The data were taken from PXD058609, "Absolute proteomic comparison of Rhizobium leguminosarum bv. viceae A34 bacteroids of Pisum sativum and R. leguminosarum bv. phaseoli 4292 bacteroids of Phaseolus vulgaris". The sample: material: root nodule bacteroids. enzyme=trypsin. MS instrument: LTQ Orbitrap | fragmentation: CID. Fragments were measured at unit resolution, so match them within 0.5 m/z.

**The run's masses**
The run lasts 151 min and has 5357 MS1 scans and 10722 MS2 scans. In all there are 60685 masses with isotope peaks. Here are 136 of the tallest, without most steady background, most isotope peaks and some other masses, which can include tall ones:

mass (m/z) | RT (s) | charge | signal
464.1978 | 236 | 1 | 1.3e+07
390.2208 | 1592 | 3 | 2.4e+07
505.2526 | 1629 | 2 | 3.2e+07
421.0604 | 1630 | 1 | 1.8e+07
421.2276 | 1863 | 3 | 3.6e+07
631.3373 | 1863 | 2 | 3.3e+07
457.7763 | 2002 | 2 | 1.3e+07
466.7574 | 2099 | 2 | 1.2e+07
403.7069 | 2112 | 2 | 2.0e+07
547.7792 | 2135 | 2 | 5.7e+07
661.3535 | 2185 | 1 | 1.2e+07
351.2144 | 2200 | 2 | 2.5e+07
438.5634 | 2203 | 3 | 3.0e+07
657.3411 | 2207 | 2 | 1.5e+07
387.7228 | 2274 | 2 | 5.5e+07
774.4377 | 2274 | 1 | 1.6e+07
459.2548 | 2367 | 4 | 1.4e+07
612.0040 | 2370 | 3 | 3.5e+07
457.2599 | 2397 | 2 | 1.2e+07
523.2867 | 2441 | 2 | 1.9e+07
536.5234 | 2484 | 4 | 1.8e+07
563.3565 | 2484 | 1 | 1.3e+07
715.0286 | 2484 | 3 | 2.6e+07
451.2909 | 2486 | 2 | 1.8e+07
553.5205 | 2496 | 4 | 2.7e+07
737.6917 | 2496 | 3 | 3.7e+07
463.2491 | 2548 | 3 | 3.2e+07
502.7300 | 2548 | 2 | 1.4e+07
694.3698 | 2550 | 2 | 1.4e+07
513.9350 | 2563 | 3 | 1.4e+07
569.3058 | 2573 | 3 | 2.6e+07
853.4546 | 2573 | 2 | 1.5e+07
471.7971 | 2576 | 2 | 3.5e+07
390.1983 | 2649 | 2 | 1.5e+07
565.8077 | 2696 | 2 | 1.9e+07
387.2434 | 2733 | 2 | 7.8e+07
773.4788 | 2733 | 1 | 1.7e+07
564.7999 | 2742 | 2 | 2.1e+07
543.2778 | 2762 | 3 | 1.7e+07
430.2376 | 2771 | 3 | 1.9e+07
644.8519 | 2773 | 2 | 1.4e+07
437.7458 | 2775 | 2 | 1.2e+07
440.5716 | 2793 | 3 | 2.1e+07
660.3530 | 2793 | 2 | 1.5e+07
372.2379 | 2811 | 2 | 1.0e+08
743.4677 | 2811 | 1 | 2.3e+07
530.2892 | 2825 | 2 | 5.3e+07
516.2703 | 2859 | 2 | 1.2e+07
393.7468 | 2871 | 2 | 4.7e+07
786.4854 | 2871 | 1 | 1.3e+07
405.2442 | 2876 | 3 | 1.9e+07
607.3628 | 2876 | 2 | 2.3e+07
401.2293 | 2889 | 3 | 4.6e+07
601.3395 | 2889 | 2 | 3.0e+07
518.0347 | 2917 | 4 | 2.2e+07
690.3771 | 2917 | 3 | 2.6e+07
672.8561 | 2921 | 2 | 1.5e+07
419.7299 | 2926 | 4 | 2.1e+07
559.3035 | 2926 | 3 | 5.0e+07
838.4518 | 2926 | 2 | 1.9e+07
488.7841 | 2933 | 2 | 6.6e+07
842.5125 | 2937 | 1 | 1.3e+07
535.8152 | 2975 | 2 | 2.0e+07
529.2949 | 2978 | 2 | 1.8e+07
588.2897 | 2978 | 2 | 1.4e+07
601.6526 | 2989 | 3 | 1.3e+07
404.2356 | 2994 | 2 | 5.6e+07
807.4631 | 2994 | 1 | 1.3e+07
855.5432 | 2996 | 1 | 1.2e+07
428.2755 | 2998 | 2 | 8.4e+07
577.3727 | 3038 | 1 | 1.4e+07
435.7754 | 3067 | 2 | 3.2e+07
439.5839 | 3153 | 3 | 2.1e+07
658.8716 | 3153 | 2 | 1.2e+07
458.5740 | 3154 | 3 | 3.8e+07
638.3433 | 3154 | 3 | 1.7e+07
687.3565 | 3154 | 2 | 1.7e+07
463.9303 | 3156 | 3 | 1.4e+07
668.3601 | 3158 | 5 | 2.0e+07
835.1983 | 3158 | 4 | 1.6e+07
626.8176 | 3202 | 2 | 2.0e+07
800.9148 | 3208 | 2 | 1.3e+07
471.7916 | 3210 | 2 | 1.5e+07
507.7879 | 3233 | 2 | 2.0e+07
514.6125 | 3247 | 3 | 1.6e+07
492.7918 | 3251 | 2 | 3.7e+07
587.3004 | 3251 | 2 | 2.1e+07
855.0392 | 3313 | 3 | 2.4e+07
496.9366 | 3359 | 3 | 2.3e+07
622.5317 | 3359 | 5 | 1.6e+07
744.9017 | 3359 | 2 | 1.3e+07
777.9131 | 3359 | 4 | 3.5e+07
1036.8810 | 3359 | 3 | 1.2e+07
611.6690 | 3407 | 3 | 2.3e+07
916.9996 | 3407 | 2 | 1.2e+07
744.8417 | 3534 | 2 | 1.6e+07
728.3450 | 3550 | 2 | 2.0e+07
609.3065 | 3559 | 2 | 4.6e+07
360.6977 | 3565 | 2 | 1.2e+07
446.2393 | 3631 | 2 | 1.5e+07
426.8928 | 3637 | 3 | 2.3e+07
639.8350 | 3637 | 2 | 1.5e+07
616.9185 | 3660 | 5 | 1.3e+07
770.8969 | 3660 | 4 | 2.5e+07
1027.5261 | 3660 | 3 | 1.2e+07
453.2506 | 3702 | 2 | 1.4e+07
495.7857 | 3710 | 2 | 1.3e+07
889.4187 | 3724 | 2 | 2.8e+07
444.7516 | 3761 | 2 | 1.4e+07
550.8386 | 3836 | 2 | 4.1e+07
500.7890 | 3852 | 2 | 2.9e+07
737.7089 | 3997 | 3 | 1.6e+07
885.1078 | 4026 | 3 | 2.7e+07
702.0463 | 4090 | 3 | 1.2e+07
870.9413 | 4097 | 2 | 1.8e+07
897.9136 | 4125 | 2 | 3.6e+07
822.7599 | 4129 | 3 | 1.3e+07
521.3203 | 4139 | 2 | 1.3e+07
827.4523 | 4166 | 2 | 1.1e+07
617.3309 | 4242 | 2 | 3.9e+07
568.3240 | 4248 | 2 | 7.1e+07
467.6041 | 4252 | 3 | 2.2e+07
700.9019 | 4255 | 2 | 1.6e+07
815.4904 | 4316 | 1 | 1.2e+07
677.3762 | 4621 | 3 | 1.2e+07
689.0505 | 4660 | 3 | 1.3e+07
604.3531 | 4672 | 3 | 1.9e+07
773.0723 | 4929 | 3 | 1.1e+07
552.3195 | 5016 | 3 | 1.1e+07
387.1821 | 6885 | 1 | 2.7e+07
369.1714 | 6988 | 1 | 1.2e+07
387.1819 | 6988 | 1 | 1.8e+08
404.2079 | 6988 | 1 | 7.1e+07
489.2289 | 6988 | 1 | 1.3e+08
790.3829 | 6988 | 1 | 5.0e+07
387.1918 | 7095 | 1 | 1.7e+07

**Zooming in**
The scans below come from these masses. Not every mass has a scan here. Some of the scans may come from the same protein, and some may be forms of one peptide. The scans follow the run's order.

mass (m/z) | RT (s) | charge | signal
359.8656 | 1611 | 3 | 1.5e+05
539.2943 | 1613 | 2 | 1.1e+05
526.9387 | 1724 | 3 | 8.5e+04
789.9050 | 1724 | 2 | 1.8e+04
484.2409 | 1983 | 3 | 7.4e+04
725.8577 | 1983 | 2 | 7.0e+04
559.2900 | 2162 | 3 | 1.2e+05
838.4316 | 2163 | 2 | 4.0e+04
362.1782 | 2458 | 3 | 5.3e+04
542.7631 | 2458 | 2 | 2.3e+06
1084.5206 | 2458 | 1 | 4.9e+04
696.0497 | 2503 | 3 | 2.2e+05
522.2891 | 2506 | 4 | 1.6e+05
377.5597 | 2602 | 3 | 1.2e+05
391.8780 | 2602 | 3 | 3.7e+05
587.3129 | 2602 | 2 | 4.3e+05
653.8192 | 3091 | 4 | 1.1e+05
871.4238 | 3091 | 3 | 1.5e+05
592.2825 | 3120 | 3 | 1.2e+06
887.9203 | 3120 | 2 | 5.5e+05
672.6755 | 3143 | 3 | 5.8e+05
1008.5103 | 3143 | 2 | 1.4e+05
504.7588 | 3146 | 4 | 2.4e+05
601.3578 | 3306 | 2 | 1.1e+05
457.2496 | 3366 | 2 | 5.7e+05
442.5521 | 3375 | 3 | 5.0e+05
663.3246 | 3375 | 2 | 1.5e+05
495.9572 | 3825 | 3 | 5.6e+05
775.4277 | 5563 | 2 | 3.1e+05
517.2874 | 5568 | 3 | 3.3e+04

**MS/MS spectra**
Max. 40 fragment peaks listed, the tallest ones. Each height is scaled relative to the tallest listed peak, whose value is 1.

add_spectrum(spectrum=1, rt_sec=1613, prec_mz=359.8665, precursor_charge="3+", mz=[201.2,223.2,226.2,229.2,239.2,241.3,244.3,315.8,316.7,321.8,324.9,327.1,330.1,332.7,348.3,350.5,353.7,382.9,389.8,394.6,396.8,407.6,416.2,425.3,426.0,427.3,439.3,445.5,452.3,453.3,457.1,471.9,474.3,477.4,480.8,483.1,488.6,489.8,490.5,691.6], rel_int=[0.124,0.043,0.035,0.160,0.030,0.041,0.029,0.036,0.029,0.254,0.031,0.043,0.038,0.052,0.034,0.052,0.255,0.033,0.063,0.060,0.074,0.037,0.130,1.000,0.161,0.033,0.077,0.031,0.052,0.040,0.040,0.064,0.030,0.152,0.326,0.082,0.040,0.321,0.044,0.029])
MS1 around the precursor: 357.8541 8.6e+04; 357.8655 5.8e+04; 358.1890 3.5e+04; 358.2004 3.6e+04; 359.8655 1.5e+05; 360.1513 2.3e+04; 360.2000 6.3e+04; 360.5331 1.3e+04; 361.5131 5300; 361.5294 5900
What it could be:
- VEASTLDSKK (confident, 99%)
Protein: Iron ABC transporter substrate-binding protein (EHI47_08955, A0A444I652)
Annotation:
- y4, 477.4
- y7(2+) +STL, 389.8
- y8(2+) +A, 425.3
- y9(2+) +E, 489.8
- b2 +VE, 229.2
- y8-H2O(2+), 416.2
- y9-H2O(2+), 480.8
- a2, 201.2

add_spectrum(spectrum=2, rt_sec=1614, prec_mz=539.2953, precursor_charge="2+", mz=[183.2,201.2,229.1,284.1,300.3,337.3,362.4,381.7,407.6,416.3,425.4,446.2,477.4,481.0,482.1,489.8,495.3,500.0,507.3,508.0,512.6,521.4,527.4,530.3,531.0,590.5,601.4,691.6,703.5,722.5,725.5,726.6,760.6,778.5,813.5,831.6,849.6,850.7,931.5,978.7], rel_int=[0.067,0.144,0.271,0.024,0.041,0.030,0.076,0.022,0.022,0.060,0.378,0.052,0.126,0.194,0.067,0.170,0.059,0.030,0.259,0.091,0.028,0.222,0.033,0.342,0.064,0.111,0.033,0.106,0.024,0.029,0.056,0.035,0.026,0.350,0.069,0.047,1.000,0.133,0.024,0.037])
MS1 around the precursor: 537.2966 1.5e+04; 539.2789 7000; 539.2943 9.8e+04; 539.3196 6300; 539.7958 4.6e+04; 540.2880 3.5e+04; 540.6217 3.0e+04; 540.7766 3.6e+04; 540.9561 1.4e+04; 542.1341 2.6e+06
The same neutral mass as scan 1, in a different charge state and at about the same time. Recurring here: that scan's b2, y4, y8(2+) and y9(2+).
What it could be:
- VEASTLDSKK (confident, 99%)
Protein: Iron ABC transporter substrate-binding protein (EHI47_08955, A0A444I652)
Annotation:
- y3 +SKK, 362.4
- y4 +D, 477.4
- y5 +L, 590.5
- y6 +T, 691.6
- y7 +S, 778.5
- y8 +A, 849.6
- y8(2+), 425.4
- y9 +E, 978.7
- y9(2+), 489.8
- b2 +VE, 229.1
- b3 +A, 300.3
- b6 +STL, 601.4
- b9 +DSK, 931.5
- y7-H2O, 760.6
- y8-H2O, 831.6
- y9-H2O(2+), 481.0
- a2, 201.2
- precursor-H2O(2+), 530.3
- y8 isotope, 850.7

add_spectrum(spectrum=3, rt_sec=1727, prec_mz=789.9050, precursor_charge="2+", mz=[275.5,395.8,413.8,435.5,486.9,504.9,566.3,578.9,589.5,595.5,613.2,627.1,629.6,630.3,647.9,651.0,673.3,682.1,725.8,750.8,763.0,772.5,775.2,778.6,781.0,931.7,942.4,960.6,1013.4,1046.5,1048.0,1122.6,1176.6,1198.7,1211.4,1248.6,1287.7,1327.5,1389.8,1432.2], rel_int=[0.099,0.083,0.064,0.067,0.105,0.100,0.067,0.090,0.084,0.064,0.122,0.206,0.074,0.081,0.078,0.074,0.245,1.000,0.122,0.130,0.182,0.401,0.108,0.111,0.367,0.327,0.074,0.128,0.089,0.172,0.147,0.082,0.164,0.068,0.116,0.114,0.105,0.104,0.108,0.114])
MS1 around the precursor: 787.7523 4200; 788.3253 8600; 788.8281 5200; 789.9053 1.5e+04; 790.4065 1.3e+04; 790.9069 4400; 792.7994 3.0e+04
What it could be:
- TDSNDDKTISVAGKK (probable, 90%)
Protein: Translation initiation factor IF-2 (infB, A0A2Z4YI40)
Annotation:
- y2 +KK, 275.5
- y6, 589.5
- y9 +KTI, 931.7
- y10 +D, 1046.5
- y13(2+) +SND, 682.1
- b11, 1176.6
- y12-H2O(2+), 629.6
- b6-H2O, 630.3
- b13-NH3, 1287.7
- precursor-H2O(2+), 781.0

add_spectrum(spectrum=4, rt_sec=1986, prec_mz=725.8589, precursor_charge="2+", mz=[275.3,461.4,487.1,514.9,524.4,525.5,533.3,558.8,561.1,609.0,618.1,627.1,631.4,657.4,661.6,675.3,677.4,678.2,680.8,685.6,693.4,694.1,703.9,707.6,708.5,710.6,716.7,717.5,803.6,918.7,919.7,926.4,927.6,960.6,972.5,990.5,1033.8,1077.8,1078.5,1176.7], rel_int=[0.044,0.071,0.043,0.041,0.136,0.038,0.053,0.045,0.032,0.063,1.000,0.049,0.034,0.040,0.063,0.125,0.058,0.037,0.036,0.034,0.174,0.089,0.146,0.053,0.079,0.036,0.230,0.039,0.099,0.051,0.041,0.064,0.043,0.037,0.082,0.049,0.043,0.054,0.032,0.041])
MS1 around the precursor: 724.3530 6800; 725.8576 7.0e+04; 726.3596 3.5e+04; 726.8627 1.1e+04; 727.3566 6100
Compared with scan 3, the neutral mass is about 128.09 Da lighter. Recurring here: scan 3's b11. Moved by the same mass, divided by the ion's charge: scan 3's y6 to 461.4 (y5 here), y9 to 803.6 (y8 here), y10 to 918.7 (y9 here), y13(2+) to 618.1 (y12(2+) here).
What it could be:
- TDSNDDKTISVAGK (confident, 99%)
Protein: Translation initiation factor IF-2 (infB, A0A2Z4YI40)
Annotation:
- y3 +AGK, 275.3
- y5 +SV, 461.4
- y8 +KTI, 803.6
- y9 +D, 918.7
- y10 +D, 1033.8
- y12(2+) +SN, 618.1
- b5, 533.3
- b9, 990.5
- b10 +S, 1077.8
- b11 +V, 1176.7
- y7-H2O, 657.4
- b6-NH3, 631.4
- b9-H2O, 972.5
- y7 or y13(2+), 675.3
- precursor-H2O(2+), 716.7

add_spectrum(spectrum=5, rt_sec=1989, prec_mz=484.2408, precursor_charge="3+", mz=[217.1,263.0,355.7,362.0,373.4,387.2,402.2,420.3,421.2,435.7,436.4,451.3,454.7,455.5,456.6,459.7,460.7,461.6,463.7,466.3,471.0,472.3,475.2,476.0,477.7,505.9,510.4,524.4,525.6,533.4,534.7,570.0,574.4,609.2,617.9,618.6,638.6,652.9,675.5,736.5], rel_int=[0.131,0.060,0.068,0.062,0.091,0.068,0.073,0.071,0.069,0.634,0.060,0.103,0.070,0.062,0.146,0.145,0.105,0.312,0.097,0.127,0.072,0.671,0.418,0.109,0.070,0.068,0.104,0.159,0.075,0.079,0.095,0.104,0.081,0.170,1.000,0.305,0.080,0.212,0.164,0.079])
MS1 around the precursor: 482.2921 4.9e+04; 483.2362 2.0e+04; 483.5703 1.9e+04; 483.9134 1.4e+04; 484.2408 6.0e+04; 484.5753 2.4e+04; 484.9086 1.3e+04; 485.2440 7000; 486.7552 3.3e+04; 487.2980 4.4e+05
Same neutral mass as scan 4, in a different charge state and at about the same time. The peaks in common include scan 4's b5, y5 and y12(2+).
What it could be:
- TDSNDDKTISVAGK (confident, 99%)
Protein: Translation initiation factor IF-2 (infB, A0A2Z4YI40)
Annotation:
- y5, 461.6
- y8(2+) +KTI, 402.2
- y9(2+) +D, 459.7
- y12(2+) +SND, 617.9
- b2 +TD, 217.1
- b5 +SND, 533.4
- b13(2+), 652.9
- y6 or y11(2+), 574.4
- y7 or y13(2+), 675.5

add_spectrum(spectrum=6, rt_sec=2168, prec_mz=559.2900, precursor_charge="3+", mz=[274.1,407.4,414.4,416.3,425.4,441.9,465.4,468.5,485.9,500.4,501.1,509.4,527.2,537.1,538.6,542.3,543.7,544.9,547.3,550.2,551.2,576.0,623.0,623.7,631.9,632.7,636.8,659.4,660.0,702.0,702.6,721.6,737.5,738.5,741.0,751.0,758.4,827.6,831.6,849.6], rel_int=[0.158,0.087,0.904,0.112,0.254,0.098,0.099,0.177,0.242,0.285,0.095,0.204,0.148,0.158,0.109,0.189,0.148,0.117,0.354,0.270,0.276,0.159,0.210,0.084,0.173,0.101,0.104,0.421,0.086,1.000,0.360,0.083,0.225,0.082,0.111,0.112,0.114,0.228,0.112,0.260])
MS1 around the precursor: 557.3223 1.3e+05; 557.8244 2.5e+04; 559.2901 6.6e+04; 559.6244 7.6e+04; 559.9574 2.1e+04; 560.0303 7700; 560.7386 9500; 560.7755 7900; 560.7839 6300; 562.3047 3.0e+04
What it could be:
- SDAPRPPQPASSAPAAR (confident, 99%)
Protein: Translation initiation factor IF-2 (infB, A0A2Z4YI40)
Annotation:
- y7, 659.4
- y9 +PA, 827.6
- y14(2+), 702.0
- y15(2+) +A, 737.5
- b3 +SDA, 274.1
- b7, 721.6
- b8 +Q, 849.6
- b8(2+), 425.4
- b13(2+), 631.9
- b13-H2O(2+), 623.0
- y4 or y9(2+), 414.4
- b10(2+) or b5-H2O, 509.4
- y11(2+) or b5, 527.2

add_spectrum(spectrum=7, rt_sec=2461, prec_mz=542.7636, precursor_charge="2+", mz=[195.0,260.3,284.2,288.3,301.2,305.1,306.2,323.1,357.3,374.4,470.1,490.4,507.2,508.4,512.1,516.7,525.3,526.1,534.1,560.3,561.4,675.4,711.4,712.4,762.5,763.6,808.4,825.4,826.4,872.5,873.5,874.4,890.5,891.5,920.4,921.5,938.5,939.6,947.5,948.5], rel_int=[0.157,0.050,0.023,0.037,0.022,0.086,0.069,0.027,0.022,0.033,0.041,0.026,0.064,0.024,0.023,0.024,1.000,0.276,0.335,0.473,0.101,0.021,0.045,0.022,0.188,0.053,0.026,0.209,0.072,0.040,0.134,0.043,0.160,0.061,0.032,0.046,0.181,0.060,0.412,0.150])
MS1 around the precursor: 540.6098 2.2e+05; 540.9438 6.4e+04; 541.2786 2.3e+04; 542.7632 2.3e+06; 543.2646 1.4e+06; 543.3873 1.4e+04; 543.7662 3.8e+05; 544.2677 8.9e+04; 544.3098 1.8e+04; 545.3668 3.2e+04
What it could be:
- HGQSDWNLK (confident, 99%)
Protein: 2,3-bisphosphoglycerate-dependent phosphoglycerate mutase (gpmA, A0A6P0DEN3)
Annotation:
- y2 +LK, 260.3
- y3 +N, 374.4
- y4 +W, 560.3
- y5 +D, 675.4
- y6 +S, 762.5
- y7 +Q, 890.5
- y8 +G, 947.5
- b2 +HG, 195.0
- b3 +Q, 323.1
- b5 +SD, 525.3
- b6 +W, 711.4
- b7 +N, 825.4
- b8 +L, 938.5
- y3-NH3, 357.3
- y7-H2O, 872.5
- y7-NH3, 873.5
- b3-H2O, 305.1
- b5-H2O, 507.2
- b7-NH3, 808.4
- b8-H2O, 920.4
- b8-NH3, 921.5
- precursor-H2O(2+), 534.1
- y4 isotope, 561.4
- b6 isotope, 712.4
- y6 isotope, 763.6
- b7 isotope, 826.4
- y7-NH3 isotope, 874.4
- y7 isotope, 891.5
- b8 isotope, 939.6
- y8 isotope, 948.5

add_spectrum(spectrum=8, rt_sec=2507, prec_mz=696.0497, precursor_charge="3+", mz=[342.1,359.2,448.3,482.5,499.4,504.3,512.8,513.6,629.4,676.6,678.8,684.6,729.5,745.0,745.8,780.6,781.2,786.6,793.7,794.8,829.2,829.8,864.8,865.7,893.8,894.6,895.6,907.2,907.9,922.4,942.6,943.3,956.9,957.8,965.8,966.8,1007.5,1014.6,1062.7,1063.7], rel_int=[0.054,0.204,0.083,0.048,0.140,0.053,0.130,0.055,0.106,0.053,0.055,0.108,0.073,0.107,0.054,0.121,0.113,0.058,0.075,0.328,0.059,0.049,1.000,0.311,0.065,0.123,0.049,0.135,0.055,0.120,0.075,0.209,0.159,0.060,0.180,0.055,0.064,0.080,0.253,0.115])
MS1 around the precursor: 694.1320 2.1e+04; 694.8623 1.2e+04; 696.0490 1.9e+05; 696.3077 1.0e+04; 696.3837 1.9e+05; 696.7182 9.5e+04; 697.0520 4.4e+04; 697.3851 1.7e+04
What it could be:
- RSDAAGAPAARPAPGAAVPGAVR (confident, 99%)
Protein: Translation initiation factor IF-2 (infB, A0A2Z4YI40)
Annotation:
- y5, 499.4
- y10, 894.6
- y12 +PA, 1062.7
- y16(2+), 729.5
- y18(2+) +GA, 793.7
- y19(2+) +A, 829.2
- y20(2+) +A, 864.8
- y21(2+) +D, 922.4
- y22(2+) +S, 965.8
- b3 +RSD, 359.2
- b7, 629.4
- b11(2+), 512.8
- b17(2+), 745.0
- b18(2+) +V, 794.8
- b21(2+) +PGA, 907.2
- b11-NH3, 1007.5
- y9-NH3 or b9-NH3, 780.6
- y10 isotope, 895.6
- y12 isotope, 1063.7

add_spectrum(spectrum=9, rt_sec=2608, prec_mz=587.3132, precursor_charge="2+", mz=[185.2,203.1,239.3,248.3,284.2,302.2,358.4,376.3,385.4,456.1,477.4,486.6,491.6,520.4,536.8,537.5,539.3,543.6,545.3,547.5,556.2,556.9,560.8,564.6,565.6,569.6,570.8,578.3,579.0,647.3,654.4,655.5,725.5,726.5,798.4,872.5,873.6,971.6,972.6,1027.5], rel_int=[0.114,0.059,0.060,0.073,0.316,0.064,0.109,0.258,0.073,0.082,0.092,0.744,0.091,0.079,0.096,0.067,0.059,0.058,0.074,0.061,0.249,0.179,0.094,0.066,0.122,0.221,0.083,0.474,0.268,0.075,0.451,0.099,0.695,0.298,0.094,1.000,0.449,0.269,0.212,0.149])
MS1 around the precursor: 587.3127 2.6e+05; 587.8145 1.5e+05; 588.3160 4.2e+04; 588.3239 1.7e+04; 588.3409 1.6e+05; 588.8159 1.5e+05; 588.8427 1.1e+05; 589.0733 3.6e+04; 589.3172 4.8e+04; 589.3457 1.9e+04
What it could be:
- TTVFAYDKTK (confident, 99%)
Protein: Iron ABC transporter substrate-binding protein (EHI47_08955, A0A444I652)
Annotation:
- y2 +TK, 248.3
- y3 +K, 376.3
- y5 +YD, 654.4
- y6 +A, 725.5
- y7 +F, 872.5
- y8 +V, 971.6
- y8(2+), 486.6
- y9(2+) +T, 536.8
- b2 +TT, 203.1
- b3 +V, 302.2
- b5 +FA, 520.4
- b7 +YD, 798.4
- b9 +KT, 1027.5
- y3-H2O, 358.4
- y8-H2O(2+), 477.4
- b2-H2O, 185.2
- b3-H2O, 284.2
- precursor-H2O(2+), 578.3
- y5 isotope, 655.5
- y6 isotope, 726.5
- y7 isotope, 873.6
- y8 isotope, 972.6

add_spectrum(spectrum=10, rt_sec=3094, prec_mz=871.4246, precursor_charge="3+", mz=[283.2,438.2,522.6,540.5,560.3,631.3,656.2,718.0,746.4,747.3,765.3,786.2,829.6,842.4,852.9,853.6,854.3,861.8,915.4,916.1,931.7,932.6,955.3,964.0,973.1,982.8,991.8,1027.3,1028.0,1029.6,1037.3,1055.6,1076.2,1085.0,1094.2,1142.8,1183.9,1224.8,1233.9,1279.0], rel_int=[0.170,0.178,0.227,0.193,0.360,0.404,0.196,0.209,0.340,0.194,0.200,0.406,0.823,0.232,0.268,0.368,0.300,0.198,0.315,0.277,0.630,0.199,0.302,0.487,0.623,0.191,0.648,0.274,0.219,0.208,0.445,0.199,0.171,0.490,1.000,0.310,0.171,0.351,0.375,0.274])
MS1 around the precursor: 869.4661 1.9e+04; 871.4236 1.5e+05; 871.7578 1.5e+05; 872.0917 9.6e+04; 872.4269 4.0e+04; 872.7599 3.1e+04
What it could be:
- AGQAVLKDGDSYEYAIGKDAPSNDK (confident, 99%)
Protein: Iron ABC transporter substrate-binding protein (EHI47_08955, A0A444I652)
Annotation:
- y5, 560.3
- y6 +A, 631.3
- y7 +D, 746.4
- y8(2+) +K, 438.2
- y9 +G, 931.7
- y15(2+), 829.6
- y17(2+) +GD, 915.4
- y18(2+) +D, 973.1
- y19(2+) +K, 1037.3
- b6, 540.5
- b10, 955.3
- b19(2+), 991.8
- b20(2+) +A, 1027.3
- b24(2+), 1233.9
- b24-H2O(2+), 1224.8
- y14(2+) or y22(3+), 786.2
- y7 isotope, 747.3
- y9 isotope, 932.6

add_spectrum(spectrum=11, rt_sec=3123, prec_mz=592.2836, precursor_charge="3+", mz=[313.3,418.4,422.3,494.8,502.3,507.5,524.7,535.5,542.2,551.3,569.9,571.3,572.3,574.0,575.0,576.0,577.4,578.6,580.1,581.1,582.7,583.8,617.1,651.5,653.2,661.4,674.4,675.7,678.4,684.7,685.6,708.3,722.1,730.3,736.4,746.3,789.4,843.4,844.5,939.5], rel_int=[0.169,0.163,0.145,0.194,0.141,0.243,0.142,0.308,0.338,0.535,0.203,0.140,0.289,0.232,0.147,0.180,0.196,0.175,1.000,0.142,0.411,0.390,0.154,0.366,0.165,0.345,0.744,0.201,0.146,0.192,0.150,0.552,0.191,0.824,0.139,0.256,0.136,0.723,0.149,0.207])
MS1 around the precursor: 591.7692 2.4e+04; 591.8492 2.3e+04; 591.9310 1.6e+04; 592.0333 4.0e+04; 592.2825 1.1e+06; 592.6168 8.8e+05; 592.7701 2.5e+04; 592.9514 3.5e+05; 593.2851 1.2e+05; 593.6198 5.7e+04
What it could be:
- ADSTVASKEVLGDMSGAH (probable, 90%)
Protein: 2,3-bisphosphoglycerate-dependent phosphoglycerate mutase (gpmA, A0A6P0DEN3)
Annotation:
- y5, 502.3
- y6 +D, 617.1
- y7 +G, 674.4
- y11(2+), 572.3
- y13(2+) +AS, 651.5
- b10(2+), 494.8
- b11(2+) +L, 551.3
- b12(2+) +G, 580.1
- b15(2+) +DMS, 746.3

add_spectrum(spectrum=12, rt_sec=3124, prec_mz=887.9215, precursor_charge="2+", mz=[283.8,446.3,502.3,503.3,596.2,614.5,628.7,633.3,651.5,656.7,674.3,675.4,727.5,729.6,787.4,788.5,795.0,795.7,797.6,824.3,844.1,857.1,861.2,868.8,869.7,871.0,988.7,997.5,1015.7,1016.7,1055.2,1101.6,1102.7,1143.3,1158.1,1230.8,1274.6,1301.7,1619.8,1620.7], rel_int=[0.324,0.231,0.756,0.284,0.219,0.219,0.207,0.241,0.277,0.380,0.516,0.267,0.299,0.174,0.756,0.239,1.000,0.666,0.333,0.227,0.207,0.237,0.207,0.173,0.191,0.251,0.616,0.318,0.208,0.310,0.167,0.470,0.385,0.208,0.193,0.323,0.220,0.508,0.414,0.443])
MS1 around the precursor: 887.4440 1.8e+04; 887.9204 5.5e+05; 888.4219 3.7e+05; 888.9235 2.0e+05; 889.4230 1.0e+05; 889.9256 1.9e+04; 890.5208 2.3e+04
The same neutral mass as scan 11, at another charge and at about the same time. The peaks in common include scan 11's y5, y7 and y13(2+).
What it could be:
- ADSTVASKEVLGDMSGAH (confident, 99%)
Protein: 2,3-bisphosphoglycerate-dependent phosphoglycerate mutase (gpmA, A0A6P0DEN3)
Annotation:
- y5, 502.3
- y7 +GD, 674.3
- y8 +L, 787.4
- y10 +EV, 1015.7
- y12 +SK, 1230.8
- y13 +A, 1301.7
- y13(2+), 651.5
- y16(2+) +STV, 795.0
- b10, 988.7
- b11 +L, 1101.6
- b17, 1619.8
- b7-H2O, 614.5
- a5, 446.3
- y5 isotope, 503.3
- y7 isotope, 675.4
- y8 isotope, 788.5
- b11 isotope, 1102.7
- b17 isotope, 1620.7

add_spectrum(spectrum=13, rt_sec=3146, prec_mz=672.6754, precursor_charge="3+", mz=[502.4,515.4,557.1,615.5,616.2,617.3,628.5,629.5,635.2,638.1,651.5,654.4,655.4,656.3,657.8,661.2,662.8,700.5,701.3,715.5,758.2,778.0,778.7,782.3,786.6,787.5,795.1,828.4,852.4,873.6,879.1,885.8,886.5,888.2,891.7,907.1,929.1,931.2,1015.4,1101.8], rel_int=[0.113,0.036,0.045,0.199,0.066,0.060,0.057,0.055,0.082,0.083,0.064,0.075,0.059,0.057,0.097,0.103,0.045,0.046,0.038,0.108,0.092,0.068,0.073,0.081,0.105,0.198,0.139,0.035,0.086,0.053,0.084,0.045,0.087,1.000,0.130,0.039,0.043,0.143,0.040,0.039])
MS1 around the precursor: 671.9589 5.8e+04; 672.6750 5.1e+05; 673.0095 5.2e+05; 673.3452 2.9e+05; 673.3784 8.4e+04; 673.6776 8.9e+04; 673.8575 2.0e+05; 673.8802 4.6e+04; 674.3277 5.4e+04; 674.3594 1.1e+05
Compared with scan 11, the neutral mass is about 241.18 Da heavier. The peaks in common include scan 11's y5 and y13(2+). Moved by the same mass, divided by the ion's charge: scan 11's b10(2+) to 615.5 (b12(2+) here), b12(2+) to 700.5 (b14(2+) here).
What it could be:
- LKADSTVASKEVLGDMSGAH (confident, 99%)
Protein: 2,3-bisphosphoglycerate-dependent phosphoglycerate mutase (gpmA, A0A6P0DEN3)
Annotation:
- y5, 502.4
- y8 +LGD, 787.5
- y9 +V, 886.5
- y10 +E, 1015.4
- y13(2+) +ASK, 651.5
- y16(2+) +STV, 795.1
- y17(2+) +D, 852.4
- y18(2+) +A, 888.2
- y19(3+) +K, 635.2
- b5, 515.4
- b7 +TV, 715.5
- b9 +AS, 873.6
- b12(2+) +KEV, 615.5
- b14(2+) +LG, 700.5
- b15(2+) +D, 758.2
- b19(2+), 931.2
- y18-H2O(2+), 879.1

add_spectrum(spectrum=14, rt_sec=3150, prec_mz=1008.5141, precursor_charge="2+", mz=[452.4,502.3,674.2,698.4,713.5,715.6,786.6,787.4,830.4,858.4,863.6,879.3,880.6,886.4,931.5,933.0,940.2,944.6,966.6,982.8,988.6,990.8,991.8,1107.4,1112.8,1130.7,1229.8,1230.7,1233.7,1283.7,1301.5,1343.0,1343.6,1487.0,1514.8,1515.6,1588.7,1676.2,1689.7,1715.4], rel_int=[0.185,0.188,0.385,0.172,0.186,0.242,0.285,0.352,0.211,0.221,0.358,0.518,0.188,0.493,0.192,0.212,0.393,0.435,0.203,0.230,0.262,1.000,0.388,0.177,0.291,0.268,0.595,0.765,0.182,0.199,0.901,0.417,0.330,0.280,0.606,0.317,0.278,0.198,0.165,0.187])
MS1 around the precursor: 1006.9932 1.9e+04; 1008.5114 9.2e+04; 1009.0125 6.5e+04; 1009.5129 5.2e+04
Same neutral mass as scan 13, in a different charge state and at about the same time. Recurring here: scan 13's b7, y5, y8 and y9.
What it could be:
- LKADSTVASKEVLGDMSGAH (probable, 90%)
Protein: 2,3-bisphosphoglycerate-dependent phosphoglycerate mutase (gpmA, A0A6P0DEN3)
Annotation:
- y5, 502.3
- y7 +GD, 674.2
- y8 +L, 787.4
- y9 +V, 886.4
- y12 +SKE, 1230.7
- y13 +A, 1301.5
- y16 +STV, 1588.7
- b7, 715.6
- b8 +A, 786.6
- b11 +SKE, 1130.7
- b12 +V, 1229.8
- b13 +L, 1343.0
- b15 +GD, 1514.8
- y13-H2O, 1283.7
- b7-NH3, 698.4
- b11-H2O, 1112.8
- b15 isotope, 1515.6

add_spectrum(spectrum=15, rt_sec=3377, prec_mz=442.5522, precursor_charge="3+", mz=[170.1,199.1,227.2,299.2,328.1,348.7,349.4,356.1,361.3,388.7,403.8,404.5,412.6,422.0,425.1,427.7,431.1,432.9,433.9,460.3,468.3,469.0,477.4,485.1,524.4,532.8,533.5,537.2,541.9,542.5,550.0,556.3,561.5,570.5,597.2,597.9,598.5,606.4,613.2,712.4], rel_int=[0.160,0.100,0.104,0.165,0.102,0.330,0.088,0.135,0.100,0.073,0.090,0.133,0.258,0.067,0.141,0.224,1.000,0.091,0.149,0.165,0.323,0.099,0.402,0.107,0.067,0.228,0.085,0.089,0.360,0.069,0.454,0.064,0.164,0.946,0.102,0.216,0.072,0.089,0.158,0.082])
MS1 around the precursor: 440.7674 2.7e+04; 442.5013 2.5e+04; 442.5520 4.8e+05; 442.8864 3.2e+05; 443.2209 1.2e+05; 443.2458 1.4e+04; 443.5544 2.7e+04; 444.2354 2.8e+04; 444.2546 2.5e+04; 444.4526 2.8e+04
What it could be:
- WGEEQVHVWR (confident, 99%)
Protein: 2,3-bisphosphoglycerate-dependent phosphoglycerate mutase (gpmA, A0A6P0DEN3)
Annotation:
- y2 +WR, 361.3
- y3 +V, 460.3
- y4 +H, 597.2
- y4(2+), 299.2
- y5(2+) +V, 348.7
- y6(2+) +Q, 412.6
- y7(2+) +E, 477.4
- y8(2+) +E, 541.9
- y9(2+) +G, 570.5
- b7(2+), 433.9

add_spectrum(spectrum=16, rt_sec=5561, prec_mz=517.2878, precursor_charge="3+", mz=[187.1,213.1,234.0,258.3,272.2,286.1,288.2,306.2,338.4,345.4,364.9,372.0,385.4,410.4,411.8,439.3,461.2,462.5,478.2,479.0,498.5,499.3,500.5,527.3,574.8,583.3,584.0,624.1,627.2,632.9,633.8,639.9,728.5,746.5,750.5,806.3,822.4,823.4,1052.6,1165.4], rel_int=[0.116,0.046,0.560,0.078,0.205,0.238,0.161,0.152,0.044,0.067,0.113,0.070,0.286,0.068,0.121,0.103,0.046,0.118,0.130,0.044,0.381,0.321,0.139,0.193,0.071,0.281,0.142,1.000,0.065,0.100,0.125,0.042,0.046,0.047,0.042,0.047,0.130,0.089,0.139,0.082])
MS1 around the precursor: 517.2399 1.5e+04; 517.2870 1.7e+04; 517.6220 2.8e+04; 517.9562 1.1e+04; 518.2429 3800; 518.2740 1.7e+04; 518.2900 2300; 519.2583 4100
What it could be:
- VWPYYLTEILPR (confident, 99%)
Protein: 2,3-bisphosphoglycerate-dependent phosphoglycerate mutase (gpmA, A0A6P0DEN3)
Annotation:
- y2 +PR, 272.2
- y3 +L, 385.4
- y4 +I, 498.5
- y6 +TE, 728.5
- y6(2+), 364.9
- y10(2+), 632.9
- b2 +VW, 286.1
- b6, 822.4
- b6(2+), 411.8
- b7(2+) +T, 462.5
- b8 +E, 1052.6
- b9(2+) +I, 583.3
- b10(2+) +L, 639.9
- y10-H2O(2+), 624.1
- a2, 258.3
- b6 isotope, 823.4

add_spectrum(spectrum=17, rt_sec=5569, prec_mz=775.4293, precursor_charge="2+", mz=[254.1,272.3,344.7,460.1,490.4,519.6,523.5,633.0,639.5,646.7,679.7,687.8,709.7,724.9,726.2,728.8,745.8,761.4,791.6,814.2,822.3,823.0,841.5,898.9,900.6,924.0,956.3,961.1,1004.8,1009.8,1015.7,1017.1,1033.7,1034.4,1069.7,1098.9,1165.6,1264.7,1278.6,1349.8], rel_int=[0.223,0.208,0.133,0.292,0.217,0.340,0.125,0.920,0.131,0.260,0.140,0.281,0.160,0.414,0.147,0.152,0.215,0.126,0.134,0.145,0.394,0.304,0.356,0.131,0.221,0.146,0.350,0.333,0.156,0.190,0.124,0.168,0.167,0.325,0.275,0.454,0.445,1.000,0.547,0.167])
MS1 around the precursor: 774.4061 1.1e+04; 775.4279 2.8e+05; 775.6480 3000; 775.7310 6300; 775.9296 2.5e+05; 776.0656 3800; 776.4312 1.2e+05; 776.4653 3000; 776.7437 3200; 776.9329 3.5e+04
The same neutral mass as scan 16, at another charge and at about the same time. Recurring here: scan 16's b6, y2 and y10(2+).
What it could be:
- VWPYYLTEILPR (confident, 99%)
Protein: 2,3-bisphosphoglycerate-dependent phosphoglycerate mutase (gpmA, A0A6P0DEN3)
Annotation:
- y2 +PR, 272.3
- y7, 841.5
- y8 +Y, 1004.8
- y10 +PY, 1264.7
- y10(2+), 633.0
- y11(2+) +W, 726.2
- b6, 822.3
- b9 +TEI, 1165.6
- b10 +L, 1278.6
- y2-H2O, 254.1
- b8-H2O, 1034.4

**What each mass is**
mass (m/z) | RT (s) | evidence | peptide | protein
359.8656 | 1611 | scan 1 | VEASTLDSKK | Iron ABC transporter substrate-binding protein (A0A444I652)
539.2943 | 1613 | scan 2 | VEASTLDSKK | Iron ABC transporter substrate-binding protein (A0A444I652)
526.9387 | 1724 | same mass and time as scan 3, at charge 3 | TDSNDDKTISVAGKK | infB
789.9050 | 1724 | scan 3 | TDSNDDKTISVAGKK | infB
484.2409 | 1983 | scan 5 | TDSNDDKTISVAGK | infB
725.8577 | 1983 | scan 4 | TDSNDDKTISVAGK | infB
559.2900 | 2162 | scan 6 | SDAPRPPQPASSAPAAR | infB
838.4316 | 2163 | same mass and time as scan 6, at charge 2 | SDAPRPPQPASSAPAAR | infB
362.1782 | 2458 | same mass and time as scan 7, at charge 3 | HGQSDWNLK | gpmA
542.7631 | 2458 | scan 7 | HGQSDWNLK | gpmA
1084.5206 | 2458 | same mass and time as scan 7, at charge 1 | HGQSDWNLK | gpmA
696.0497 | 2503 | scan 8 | RSDAAGAPAARPAPGAAVPGAVR | infB
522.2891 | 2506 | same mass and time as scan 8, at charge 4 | RSDAAGAPAARPAPGAAVPGAVR | infB
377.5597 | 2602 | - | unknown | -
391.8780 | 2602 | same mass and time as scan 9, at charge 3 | TTVFAYDKTK | Iron ABC transporter substrate-binding protein (A0A444I652)
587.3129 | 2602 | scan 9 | TTVFAYDKTK | Iron ABC transporter substrate-binding protein (A0A444I652)
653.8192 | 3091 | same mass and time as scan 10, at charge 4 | AGQAVLKDGDSYEYAIGKDAPSNDK | Iron ABC transporter substrate-binding protein (A0A444I652)
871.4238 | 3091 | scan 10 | AGQAVLKDGDSYEYAIGKDAPSNDK | Iron ABC transporter substrate-binding protein (A0A444I652)
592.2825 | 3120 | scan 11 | ADSTVASKEVLGDMSGAH | gpmA
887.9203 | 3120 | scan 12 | ADSTVASKEVLGDMSGAH | gpmA
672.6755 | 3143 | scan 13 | LKADSTVASKEVLGDMSGAH | gpmA
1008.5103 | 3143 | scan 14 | LKADSTVASKEVLGDMSGAH | gpmA
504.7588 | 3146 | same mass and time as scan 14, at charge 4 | LKADSTVASKEVLGDMSGAH | gpmA
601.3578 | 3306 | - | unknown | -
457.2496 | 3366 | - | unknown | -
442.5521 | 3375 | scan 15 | WGEEQVHVWR | gpmA
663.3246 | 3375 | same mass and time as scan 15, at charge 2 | WGEEQVHVWR | gpmA
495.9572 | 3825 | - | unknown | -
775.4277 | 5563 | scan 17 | VWPYYLTEILPR | gpmA
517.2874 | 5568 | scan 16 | VWPYYLTEILPR | gpmA

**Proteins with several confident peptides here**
- Scans 1, 2, 9 and 10: 3 peptides of Iron ABC transporter substrate-binding protein (EHI47_08955, A0A444I652). These scans cover residues 131-140, 282-306 and 318-327 of its 338 residues.
- Scans 3, 4, 5, 6 and 8: 4 peptides of Translation initiation factor IF-2 (infB, A0A2Z4YI40). These scans cover residues 2-16 and 206-245 of its 917 residues.
- Scans 7, 11, 12, 13, 14, 15, 16 and 17: 5 peptides of 2,3-bisphosphoglycerate-dependent phosphoglycerate mutase (gpmA, A0A6P0DEN3). These scans cover residues 10-18, 106-115, 135-146 and 192-211 of its 211 residues.